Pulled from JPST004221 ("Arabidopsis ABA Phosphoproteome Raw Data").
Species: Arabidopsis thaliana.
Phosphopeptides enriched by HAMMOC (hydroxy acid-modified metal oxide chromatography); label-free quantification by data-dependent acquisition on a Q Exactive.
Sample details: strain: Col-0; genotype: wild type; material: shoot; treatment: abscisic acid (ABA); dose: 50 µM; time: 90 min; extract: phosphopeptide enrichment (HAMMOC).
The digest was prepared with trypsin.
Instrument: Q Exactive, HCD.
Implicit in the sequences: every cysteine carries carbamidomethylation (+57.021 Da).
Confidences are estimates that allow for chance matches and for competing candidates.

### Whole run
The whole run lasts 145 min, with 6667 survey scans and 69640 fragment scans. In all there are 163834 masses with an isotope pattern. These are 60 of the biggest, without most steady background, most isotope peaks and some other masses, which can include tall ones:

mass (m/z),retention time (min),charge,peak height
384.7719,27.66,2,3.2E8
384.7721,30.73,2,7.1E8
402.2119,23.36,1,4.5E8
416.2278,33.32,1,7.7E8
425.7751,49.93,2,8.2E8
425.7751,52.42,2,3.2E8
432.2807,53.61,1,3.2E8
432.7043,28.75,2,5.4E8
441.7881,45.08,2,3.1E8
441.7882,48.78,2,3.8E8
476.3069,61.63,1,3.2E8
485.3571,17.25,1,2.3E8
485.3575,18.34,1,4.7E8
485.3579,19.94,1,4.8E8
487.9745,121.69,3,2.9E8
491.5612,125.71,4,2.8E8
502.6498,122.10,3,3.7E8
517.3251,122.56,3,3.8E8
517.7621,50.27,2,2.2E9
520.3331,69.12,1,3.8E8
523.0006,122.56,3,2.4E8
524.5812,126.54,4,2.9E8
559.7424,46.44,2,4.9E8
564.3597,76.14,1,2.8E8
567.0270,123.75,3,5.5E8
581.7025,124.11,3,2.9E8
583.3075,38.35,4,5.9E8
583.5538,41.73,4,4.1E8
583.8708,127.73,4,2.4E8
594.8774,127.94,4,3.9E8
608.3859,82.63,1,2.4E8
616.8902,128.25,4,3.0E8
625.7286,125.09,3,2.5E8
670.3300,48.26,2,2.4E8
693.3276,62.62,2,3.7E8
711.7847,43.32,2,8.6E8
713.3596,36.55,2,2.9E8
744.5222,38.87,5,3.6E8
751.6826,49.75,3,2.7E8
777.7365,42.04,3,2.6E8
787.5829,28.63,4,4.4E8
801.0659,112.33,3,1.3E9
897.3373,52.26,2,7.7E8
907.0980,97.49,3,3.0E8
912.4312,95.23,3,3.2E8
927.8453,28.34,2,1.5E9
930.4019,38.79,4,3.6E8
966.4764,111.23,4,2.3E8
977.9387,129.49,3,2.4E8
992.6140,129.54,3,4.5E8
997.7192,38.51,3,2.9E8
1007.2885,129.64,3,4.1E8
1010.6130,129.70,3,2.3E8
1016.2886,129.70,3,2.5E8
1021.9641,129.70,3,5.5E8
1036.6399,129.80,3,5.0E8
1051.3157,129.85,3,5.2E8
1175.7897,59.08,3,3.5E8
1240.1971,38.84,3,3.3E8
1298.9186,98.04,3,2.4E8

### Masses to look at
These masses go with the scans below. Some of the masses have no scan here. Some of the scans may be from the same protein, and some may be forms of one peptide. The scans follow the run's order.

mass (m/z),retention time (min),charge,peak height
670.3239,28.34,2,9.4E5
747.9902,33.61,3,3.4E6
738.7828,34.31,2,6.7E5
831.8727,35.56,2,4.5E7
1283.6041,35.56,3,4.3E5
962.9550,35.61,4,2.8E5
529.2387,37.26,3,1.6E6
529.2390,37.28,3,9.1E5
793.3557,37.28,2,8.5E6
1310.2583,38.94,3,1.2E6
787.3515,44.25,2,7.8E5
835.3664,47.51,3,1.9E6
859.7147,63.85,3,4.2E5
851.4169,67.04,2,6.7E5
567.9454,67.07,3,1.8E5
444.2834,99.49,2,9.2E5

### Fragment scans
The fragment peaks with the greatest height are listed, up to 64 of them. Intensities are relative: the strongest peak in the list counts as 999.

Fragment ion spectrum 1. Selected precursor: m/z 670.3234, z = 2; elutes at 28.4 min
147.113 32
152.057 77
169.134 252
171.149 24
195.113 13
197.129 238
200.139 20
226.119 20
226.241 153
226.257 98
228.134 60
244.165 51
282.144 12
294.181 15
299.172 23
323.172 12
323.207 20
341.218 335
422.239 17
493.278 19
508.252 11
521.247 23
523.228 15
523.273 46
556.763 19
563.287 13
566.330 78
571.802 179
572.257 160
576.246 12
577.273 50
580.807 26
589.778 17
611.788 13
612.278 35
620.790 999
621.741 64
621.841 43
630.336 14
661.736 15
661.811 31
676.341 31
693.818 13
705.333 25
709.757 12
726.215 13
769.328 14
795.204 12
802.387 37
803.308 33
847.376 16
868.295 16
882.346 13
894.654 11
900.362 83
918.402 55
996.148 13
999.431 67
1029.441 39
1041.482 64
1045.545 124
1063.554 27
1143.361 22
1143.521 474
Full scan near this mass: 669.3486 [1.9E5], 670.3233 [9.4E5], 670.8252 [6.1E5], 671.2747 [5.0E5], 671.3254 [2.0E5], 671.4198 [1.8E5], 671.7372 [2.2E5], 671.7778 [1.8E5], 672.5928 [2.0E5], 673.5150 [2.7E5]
Putative peptide: VPPQANS[Phospho]PQPPK (prob. 99%)
Labelled peaks:
ion	m/z
y1	147.113
a2	169.134
internal PP	195.113
b2	197.129
internal PQ	226.119
y2	244.165
b3	294.181
internal PPQ	323.172
y3-H2O	323.207
y3	341.218
b4	422.239
b5	493.278
internal PPQAN	508.252
y10-H3PO4^2+	523.273
y5	566.330
y11-H3PO4^2+	571.802
y11-H2O^2+	611.788
y11-NH3^2+	612.278
y11^2+	620.790
precursor-NH3^2+	661.811
b7-H3PO4	676.341
y7	847.376
y8	918.402
b9	999.431
y9-NH3	1029.441
y10-H3PO4	1045.545
y10	1143.521

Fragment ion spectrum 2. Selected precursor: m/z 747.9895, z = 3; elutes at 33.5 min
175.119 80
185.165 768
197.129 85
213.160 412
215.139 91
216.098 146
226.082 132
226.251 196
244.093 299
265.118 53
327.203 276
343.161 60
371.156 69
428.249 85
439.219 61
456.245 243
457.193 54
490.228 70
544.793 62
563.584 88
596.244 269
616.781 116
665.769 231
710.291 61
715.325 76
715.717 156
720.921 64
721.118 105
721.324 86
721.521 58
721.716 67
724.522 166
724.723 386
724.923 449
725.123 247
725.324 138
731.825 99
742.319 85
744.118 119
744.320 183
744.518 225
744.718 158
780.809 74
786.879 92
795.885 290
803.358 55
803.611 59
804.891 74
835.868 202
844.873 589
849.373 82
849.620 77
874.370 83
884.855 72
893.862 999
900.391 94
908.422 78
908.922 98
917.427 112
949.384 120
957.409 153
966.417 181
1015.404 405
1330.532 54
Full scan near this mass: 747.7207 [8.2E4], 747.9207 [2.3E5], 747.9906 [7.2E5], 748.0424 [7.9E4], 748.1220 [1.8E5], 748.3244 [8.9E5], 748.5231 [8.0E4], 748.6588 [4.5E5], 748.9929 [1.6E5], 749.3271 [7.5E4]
Putative peptide: LVNEPETEPSS[Phospho]PQRS[Phospho]QQR (prob. 70%); or LVNEPETEPS[Phospho]SPQRS[Phospho]QQR (prob. 15%); or another sequence or form (prob. 15%)
Positional isomers that this scan does not fully resolve.
Labelled peaks for the leading candidate:
ion	m/z
y1	175.119
a2	185.165
b2	213.160
internal NE-CO	216.098
internal NE-H2O	226.082
internal NE	244.093
b3	327.203
internal VNE	343.161
a4	428.249
b4-NH3	439.219
b4	456.245
internal EPET	457.193
y7^2+	490.228
y10-H3PO4^2+	616.781
y10^2+	665.769
y17^3+	710.291
precursor-H3PO4^3+	715.325
y12-H3PO4^2+	731.825
precursor-NH3^3+	742.319
y12^2+	780.809
y14-H3PO4^2+	844.873
y14-H2O^2+	884.855
y14^2+	893.862
y15-H2O^2+	949.384
y16-H3PO4^2+	966.417
y16^2+	1015.404
y10	1330.532

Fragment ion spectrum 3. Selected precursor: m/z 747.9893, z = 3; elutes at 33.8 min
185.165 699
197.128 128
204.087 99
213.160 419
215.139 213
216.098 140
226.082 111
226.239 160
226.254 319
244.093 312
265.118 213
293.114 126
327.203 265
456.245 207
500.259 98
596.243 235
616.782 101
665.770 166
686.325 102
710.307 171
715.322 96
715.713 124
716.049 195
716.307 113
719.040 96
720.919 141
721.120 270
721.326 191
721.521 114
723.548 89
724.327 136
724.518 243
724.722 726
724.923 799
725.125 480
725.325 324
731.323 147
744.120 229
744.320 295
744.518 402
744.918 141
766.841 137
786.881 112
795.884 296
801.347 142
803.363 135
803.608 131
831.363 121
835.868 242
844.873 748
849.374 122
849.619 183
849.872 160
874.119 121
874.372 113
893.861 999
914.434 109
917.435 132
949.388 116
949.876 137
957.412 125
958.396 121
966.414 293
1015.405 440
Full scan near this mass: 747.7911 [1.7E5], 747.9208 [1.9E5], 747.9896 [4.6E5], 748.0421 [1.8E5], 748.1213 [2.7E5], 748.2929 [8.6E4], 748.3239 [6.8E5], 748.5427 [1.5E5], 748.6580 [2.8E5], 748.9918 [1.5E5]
Putative peptide: LVNEPETEPSS[Phospho]PQRS[Phospho]QQR (prob. 55%); or LVNEPETEPS[Phospho]SPQRS[Phospho]QQR (prob. 20%); or LVNEPETEPS[Phospho]S[Phospho]PQRSQQR (prob. 15%)
Positional isomers that this scan does not fully resolve.
Labelled peaks for the leading candidate:
ion	m/z
a2	185.165
b2	213.160
b3	327.203
b4	456.245
y4-H3PO4	500.259
y10-H3PO4^2+	616.782
y10^2+	665.770
y14-H3PO4^2+	844.873
y14^2+	893.861
y15-NH3^2+	949.876
y16-H3PO4^2+	966.414
y16^2+	1015.405

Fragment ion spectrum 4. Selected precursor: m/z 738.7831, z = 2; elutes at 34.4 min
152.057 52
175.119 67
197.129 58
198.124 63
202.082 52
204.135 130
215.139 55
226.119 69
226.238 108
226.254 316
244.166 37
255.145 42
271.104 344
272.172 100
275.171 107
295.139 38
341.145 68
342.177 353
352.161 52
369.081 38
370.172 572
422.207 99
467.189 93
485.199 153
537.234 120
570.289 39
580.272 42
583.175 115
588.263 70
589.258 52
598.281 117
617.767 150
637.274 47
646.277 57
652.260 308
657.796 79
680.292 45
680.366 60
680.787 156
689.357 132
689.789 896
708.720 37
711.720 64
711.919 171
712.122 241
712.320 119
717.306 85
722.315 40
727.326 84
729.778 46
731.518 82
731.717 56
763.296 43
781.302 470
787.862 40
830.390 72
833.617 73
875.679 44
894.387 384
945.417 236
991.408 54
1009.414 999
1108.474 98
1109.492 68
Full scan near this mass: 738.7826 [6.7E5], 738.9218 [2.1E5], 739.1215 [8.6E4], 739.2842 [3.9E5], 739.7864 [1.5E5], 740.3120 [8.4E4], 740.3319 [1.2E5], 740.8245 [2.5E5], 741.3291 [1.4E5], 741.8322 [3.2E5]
Putative peptide: SGGS[Phospho]VDLEDDM[Oxidation]AGK (prob. 99%)
Labelled peaks:
ion	m/z
b3	202.082
y2	204.135
b4-H3PO4	271.104
y3	275.171
b4	369.081
b5-H3PO4	370.172
y4	422.207
b6-H3PO4	485.199
y5	537.234
b6	583.175
y6-CH4SO	588.263
y11-H3PO4^2+	589.258
b7-H3PO4	598.281
y12-H3PO4^2+	617.767
y13-H3PO4^2+	646.277
y6	652.260
precursor-H3PO4^2+	689.789
y7-CH4SO	717.306
b8-H3PO4	727.326
precursor-H2O^2+	729.778
y7-H2O	763.296
y7	781.302
y8-CH4SO	830.390
y8	894.387
y9-CH4SO	945.417
y9-H2O	991.408
y9	1009.414
y10	1108.474

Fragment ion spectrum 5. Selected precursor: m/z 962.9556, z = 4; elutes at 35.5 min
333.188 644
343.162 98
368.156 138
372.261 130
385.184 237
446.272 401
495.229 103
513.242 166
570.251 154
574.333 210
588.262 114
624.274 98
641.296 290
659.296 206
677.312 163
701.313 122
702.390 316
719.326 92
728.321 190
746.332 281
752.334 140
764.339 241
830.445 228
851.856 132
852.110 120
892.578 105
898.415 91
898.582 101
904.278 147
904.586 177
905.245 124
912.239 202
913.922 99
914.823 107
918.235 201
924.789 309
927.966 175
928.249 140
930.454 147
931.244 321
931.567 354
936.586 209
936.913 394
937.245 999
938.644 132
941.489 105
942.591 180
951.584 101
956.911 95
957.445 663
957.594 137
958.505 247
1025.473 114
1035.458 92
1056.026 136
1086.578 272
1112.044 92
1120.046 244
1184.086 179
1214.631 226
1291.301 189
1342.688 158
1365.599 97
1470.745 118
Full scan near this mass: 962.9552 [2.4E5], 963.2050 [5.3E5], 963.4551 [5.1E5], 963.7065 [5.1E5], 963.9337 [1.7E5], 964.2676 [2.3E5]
Putative peptide: TASTSSAASPSSSSSSVQQQQQQQQQQQQQQQLASR (prob. 90%)
Labelled peaks:
ion	m/z
y3	333.188
b4-H2O	343.162
internal QQQ	385.184
y4	446.272
internal QQQQ	513.242
y5	574.333
b7-H2O	588.262
b8-H2O	659.296
b8	677.312
y6	702.390
b9-H2O	746.332
b9	764.339
y7	830.445
y15^2+	927.966
y8-NH3	941.489
y8	958.505
b12	1035.458
y17^2+	1056.026
y9	1086.578
y18^2+	1120.046
y19^2+	1184.086
y10	1214.631
y11	1342.688
b16-H2O	1365.599
y12	1470.745

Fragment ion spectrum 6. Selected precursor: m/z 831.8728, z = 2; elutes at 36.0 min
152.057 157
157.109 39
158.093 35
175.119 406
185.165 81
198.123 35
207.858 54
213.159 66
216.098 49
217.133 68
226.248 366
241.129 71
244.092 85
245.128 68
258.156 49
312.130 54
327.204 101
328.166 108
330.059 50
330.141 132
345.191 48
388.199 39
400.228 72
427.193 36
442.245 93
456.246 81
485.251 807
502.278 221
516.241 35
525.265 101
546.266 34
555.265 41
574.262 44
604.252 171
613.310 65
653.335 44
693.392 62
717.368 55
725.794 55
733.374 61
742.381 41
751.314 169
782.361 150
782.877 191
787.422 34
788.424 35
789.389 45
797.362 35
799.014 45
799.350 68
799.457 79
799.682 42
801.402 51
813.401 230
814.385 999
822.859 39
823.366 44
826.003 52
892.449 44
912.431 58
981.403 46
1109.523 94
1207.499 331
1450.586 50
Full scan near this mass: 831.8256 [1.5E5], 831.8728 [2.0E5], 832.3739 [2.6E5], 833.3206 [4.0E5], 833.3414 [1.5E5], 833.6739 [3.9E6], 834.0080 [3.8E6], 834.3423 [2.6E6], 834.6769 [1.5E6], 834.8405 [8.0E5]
Putative peptide: LVNEPETEPSS[Phospho]PQR (prob. 65%); or LVNEPETEPS[Phospho]SPQR (prob. 35%)
Positional isomers that this scan does not fully resolve.
Labelled peaks for the leading candidate:
ion	m/z
y1-H2O	157.109
y1-NH3	158.093
y1	175.119
a2	185.165
b2	213.159
b3	327.204
y3	400.228
b4	456.246
y10-H3PO4^2+	555.265
y10^2+	604.252
y6-H3PO4	653.335
y12^2+	725.794
y6	751.314
precursor-H3PO4^2+	782.877
precursor-NH3^2+	823.366
b8	912.431
y8	981.403
y10-H3PO4	1109.523
y10	1207.499
y12	1450.586

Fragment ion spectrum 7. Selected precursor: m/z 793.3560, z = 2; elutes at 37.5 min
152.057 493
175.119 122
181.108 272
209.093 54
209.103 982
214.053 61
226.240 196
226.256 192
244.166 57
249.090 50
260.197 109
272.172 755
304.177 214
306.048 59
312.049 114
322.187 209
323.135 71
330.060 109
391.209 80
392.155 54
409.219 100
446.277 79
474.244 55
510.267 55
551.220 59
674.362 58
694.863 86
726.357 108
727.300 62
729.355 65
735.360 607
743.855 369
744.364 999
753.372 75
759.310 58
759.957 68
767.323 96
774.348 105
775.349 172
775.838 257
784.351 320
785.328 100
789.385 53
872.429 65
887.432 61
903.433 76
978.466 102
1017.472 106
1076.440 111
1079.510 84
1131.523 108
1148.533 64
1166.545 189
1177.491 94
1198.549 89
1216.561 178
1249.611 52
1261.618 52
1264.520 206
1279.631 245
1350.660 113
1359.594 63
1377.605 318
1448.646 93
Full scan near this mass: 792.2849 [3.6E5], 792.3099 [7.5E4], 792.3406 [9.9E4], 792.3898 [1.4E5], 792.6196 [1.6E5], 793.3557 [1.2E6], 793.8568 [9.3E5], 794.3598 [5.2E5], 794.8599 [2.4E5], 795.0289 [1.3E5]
Putative peptide: HALSTGSFASTSS[Phospho]PR (prob. 85%); or HALSTGSFAS[Phospho]TSSPR (prob. 5%)
Positional isomers that this scan does not fully resolve.
Labelled peaks for the leading candidate:
ion	m/z
y1	175.119
a2	181.108
b2	209.103
y2	272.172
b3-H2O	304.177
b3	322.187
b4-H2O	391.209
b4	409.219
b5	510.267
precursor-H3PO4^2+	744.364
precursor-H2O^2+	784.351
b9	872.429
y10-H3PO4	978.466
y10	1076.440
y11-H3PO4	1079.510
y12-H3PO4	1166.545
y11	1177.491
b13-H3PO4	1216.561
y12	1264.520
y13-H3PO4	1279.631
y14-H3PO4	1350.660
y13-H2O	1359.594
y13	1377.605
y14	1448.646

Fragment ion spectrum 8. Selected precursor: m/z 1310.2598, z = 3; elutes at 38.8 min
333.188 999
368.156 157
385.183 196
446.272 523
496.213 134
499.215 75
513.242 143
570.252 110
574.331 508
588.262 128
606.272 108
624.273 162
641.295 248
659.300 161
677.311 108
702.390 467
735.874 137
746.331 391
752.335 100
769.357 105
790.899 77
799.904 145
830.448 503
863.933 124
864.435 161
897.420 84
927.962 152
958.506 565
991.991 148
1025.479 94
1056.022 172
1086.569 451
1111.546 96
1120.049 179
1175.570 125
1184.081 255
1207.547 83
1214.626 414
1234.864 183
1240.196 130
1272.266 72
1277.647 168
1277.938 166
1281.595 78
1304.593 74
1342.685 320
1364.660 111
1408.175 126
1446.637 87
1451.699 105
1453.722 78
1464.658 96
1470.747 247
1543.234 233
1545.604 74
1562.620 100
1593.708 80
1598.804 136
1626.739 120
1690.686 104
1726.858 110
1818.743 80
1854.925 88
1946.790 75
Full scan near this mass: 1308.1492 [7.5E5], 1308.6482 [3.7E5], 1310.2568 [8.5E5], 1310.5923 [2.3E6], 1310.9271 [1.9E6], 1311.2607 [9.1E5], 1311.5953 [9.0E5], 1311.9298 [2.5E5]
Relative to scan 5, the neutral mass is about 79.96 Da heavier. Shared peaks include that scan's y9, y10, y11, y12, y15^2+, y17^2+, y18^2+ and y19^2+.
Putative peptide: TASTSSAAS[Phospho]PSSSSSSVQQQQQQQQQQQQQQQLASR (prob. 65%); or TASTSSAASPSS[Phospho]SSSSVQQQQQQQQQQQQQQQLASR (prob. 5%); or TASTSSAASPSSS[Phospho]SSSVQQQQQQQQQQQQQQQLASR (prob. 5%); or TASTSSAASPSSSS[Phospho]SSVQQQQQQQQQQQQQQQLASR (prob. 5%); or another sequence or form (prob. 20%)
Positional isomers that this scan does not fully resolve.
Labelled peaks for the leading candidate:
ion	m/z
y3	333.188
internal QQQ	385.183
y4	446.272
internal QQQQ	513.242
y5	574.331
b7-H2O	588.262
b7	606.272
b8-H2O	659.300
b8	677.311
y6	702.390
y12^2+	735.874
b9-H3PO4	746.331
y13-H2O^2+	790.899
y13^2+	799.904
y7	830.448
y14^2+	863.933
y14^2+ 13C	864.435
y15^2+	927.962
y8	958.506
y16^2+	991.991
y17^2+	1056.022
y9	1086.569
y18-NH3^2+	1111.546
y18^2+	1120.049
y19-NH3^2+	1175.570
y19^2+	1184.081
y10	1214.626
precursor-NH3^3+	1304.593
y11	1342.685
y12-NH3	1453.722
b17-H3PO4	1464.658
y12	1470.747
y27^2+	1543.234
b17	1562.620
y13	1598.804
y28^2+	1626.739
b18	1690.686
y14	1726.858
b19	1818.743
y15	1854.925
b20	1946.790

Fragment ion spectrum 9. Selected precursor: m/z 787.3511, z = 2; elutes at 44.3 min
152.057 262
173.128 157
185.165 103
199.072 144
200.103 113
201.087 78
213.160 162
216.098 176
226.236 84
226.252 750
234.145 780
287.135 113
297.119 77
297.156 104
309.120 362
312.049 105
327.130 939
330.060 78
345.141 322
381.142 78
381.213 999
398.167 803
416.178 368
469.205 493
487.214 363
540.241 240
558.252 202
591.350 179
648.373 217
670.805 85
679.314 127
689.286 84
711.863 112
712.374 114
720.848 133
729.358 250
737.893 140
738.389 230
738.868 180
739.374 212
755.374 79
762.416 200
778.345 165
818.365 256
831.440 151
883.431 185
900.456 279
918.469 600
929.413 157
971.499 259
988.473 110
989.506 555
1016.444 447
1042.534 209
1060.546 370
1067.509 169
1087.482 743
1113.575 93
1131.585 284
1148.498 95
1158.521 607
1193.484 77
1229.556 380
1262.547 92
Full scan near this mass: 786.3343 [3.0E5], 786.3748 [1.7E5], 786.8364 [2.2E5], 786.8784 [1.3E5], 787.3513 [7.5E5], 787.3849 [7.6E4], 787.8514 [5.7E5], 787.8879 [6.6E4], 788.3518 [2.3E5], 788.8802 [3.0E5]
Putative peptide: ESQAAASS[Phospho]NGPIFSK (prob. 99%)
Labelled peaks:
ion	m/z
b2-H2O	199.072
internal QA	200.103
internal SQ	216.098
y2	234.145
internal SQA	287.135
b3-H2O	327.130
b3	345.141
y3	381.213
b4-H2O	398.167
b4	416.178
b5-H2O	469.205
b5	487.214
b6-H2O	540.241
b6	558.252
y5	591.350
y6	648.373
y13^2+	679.314
y7	762.416
precursor-H2O^2+	778.345
y8-H3PO4	831.440
y9-H3PO4	918.469
y8	929.413
y10-H3PO4	989.506
y9	1016.444
y11-H3PO4	1060.546
y10	1087.482
y12-H3PO4	1131.585
y11	1158.521
b12	1193.484
y12	1229.556

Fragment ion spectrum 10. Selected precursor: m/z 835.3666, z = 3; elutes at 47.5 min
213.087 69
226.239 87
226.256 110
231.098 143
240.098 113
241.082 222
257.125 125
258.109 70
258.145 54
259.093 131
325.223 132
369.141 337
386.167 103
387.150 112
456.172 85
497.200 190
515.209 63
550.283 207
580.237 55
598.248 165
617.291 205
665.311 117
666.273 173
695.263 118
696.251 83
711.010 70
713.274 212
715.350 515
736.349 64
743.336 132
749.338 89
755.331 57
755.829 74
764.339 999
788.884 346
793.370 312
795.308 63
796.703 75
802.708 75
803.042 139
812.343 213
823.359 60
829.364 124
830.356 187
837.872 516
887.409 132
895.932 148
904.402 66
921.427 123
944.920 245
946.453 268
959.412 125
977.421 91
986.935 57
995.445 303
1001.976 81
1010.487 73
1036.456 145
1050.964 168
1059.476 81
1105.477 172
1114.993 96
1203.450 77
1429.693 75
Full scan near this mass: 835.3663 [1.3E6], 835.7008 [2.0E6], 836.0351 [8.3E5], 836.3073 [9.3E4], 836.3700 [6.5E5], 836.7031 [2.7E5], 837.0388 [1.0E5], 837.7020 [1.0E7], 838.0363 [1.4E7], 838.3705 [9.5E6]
Putative peptide: EEQQTDVFPVKS[Phospho]DQGADSSTQK (prob. 99%)
Labelled peaks:
ion	m/z
a2	231.098
internal EQ-H2O	240.098
b2-H2O	241.082
internal QQ	257.125
internal EQ	258.109
y2-NH3	258.145
b2	259.093
internal PVK	325.223
b3-H2O	369.141
internal EQQ	386.167
b3	387.150
b4-H2O	497.200
b4	515.209
y5	550.283
b5-H2O	598.248
y12-H3PO4^2+	617.291
y6	665.311
y12^2+	666.273
b6-H2O	713.274
y14-H3PO4^2+	715.350
y7	736.349
y20^3+	749.338
y14-H2O^2+	755.331
y14-NH3^2+	755.829
y14^2+	764.339
y15-H3PO4^2+	788.884
y8	793.370
precursor-H3PO4^3+	802.708
precursor-H3PO4^3+ 13C	803.042
b7-H2O	812.343
precursor-H2O^3+	829.364
b7	830.356
y15^2+	837.872
y16^2+	887.409
y17-H3PO4^2+	895.932
y9-NH3	904.402
y9	921.427
y17^2+	944.920
y18-H3PO4^2+	946.453
b8-H2O	959.412
b8	977.421
y18-NH3^2+	986.935
y18^2+	995.445
y19-H3PO4^2+	1010.487
y10	1036.456
y19-NH3^2+	1050.964
y19^2+	1059.476
y11-H3PO4	1105.477
y20-NH3^2+	1114.993
y11	1203.450
y14-H3PO4	1429.693

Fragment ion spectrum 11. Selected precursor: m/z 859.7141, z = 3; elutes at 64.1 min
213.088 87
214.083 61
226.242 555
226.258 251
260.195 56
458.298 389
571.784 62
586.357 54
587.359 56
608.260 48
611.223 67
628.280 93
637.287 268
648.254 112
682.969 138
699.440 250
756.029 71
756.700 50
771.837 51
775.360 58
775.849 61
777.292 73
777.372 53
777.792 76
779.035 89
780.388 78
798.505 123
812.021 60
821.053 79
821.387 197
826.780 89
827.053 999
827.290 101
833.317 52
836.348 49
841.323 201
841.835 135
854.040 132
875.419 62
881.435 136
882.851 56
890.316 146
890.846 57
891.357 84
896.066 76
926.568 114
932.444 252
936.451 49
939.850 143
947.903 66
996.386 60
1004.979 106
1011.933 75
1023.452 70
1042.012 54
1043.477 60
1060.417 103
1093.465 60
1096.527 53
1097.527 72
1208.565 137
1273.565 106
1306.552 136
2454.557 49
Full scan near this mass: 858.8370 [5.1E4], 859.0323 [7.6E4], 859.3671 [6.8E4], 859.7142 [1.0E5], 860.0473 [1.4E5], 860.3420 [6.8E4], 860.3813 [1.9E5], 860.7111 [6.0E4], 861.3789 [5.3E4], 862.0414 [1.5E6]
Putative peptide: SGS[Phospho]WAHDRDEGDEEQVLQPTIK (prob. 55%); or S[Phospho]GSWAHDRDEGDEEQVLQPTIK (prob. 45%)
Positional isomers that this scan does not fully resolve.
Labelled peaks for the leading candidate:
ion	m/z
b3-H3PO4	214.083
y2	260.195
y4	458.298
y5	586.357
b6-H3PO4	608.260
b10^2+	611.223
b12-H3PO4^2+	648.254
y6	699.440
y19^3+	756.029
b14-H3PO4^2+	777.292
b14-H3PO4^2+ 13C	777.792
y7	798.505
precursor-H3PO4^3+	827.053
b15-H3PO4^2+	841.323
precursor-NH3^3+	854.040
b15^2+	890.316
y8	926.568
y16^2+	936.451
b16^2+	939.850
b17^2+	996.386
y17^2+	1004.979
b18^2+	1060.417

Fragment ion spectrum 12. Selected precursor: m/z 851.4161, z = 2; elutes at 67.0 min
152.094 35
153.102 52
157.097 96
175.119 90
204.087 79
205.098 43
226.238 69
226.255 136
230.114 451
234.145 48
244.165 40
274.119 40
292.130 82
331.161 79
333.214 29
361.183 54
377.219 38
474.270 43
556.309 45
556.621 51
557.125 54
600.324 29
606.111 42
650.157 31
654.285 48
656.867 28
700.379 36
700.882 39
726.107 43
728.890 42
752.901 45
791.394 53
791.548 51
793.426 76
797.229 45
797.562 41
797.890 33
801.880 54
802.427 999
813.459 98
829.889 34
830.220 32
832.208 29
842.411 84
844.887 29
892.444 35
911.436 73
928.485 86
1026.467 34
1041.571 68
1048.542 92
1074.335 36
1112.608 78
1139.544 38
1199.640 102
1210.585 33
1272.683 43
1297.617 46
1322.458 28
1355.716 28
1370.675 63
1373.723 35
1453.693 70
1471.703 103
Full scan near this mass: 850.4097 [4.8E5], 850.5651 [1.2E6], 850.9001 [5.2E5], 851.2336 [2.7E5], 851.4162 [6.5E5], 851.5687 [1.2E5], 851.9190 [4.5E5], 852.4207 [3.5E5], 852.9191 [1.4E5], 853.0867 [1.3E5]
Putative peptide: FGSLSALDTRPGS[Phospho]VSK (prob. 98%)
Labelled peaks:
ion	m/z
b2	205.098
y2	234.145
b3-H2O	274.119
b3	292.130
y3	333.214
y6-H3PO4	556.309
y12-H3PO4^2+	600.324
y6	654.285
y13-H3PO4^2+	656.867
y14-H3PO4^2+	700.379
y14-H3PO4^2+ 13C	700.882
y15-H3PO4^2+	728.890
b8	791.394
precursor-H3PO4^2+	802.427
y8-H3PO4	813.459
precursor-H2O^2+	842.411
b9	892.444
y8	911.436
y9-H3PO4	928.485
y9	1026.467
y10-H3PO4	1041.571
b10	1048.542
y11-H3PO4	1112.608
y10	1139.544
y12-H3PO4	1199.640
y11	1210.585
y12	1297.617

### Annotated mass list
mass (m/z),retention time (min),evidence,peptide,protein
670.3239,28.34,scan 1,VPPQANS[Phospho]PQPPK,BRM
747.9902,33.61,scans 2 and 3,LVNEPETEPSS[Phospho]PQRS[Phospho]QQR (site uncertain),BRM
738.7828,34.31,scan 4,SGGS[Phospho]VDLEDDM[Oxidation]AGK,BRM
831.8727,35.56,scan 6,LVNEPETEPSS[Phospho]PQR (site uncertain),BRM
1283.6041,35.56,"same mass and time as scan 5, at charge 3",TASTSSAASPSSSSSSVQQQQQQQQQQQQQQQLASR,BRM
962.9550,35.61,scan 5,TASTSSAASPSSSSSSVQQQQQQQQQQQQQQQLASR,BRM
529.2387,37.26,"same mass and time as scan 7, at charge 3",HALSTGSFASTSS[Phospho]PR (site uncertain),BRM
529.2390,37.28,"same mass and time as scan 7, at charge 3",HALSTGSFASTSS[Phospho]PR (site uncertain),BRM
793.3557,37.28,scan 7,HALSTGSFASTSS[Phospho]PR (site uncertain),BRM
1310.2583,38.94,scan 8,TASTSSAAS[Phospho]PSSSSSSVQQQQQQQQQQQQQQQLASR (site uncertain),BRM
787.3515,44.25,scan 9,ESQAAASS[Phospho]NGPIFSK,BRM
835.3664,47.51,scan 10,EEQQTDVFPVKS[Phospho]DQGADSSTQK,BRM
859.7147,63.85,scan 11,SGS[Phospho]WAHDRDEGDEEQVLQPTIK (site uncertain),BRM
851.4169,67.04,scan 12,FGSLSALDTRPGS[Phospho]VSK,BRM
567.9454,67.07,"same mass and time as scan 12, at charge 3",FGSLSALDTRPGS[Phospho]VSK,BRM
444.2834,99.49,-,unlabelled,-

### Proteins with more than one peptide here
- Scans 1, 2, 3, 4, 5, 6, 7, 8, 9, 10, 11 and 12: 10 peptides of ATP-dependent helicase BRM (BRM, Q6EVK6). These scans cover residues 22-57, 344-358, 538-552, 588-609, 632-643, 1450-1463, 1722-1737, 1761-1782 and 2046-2063 of its 2193 residues.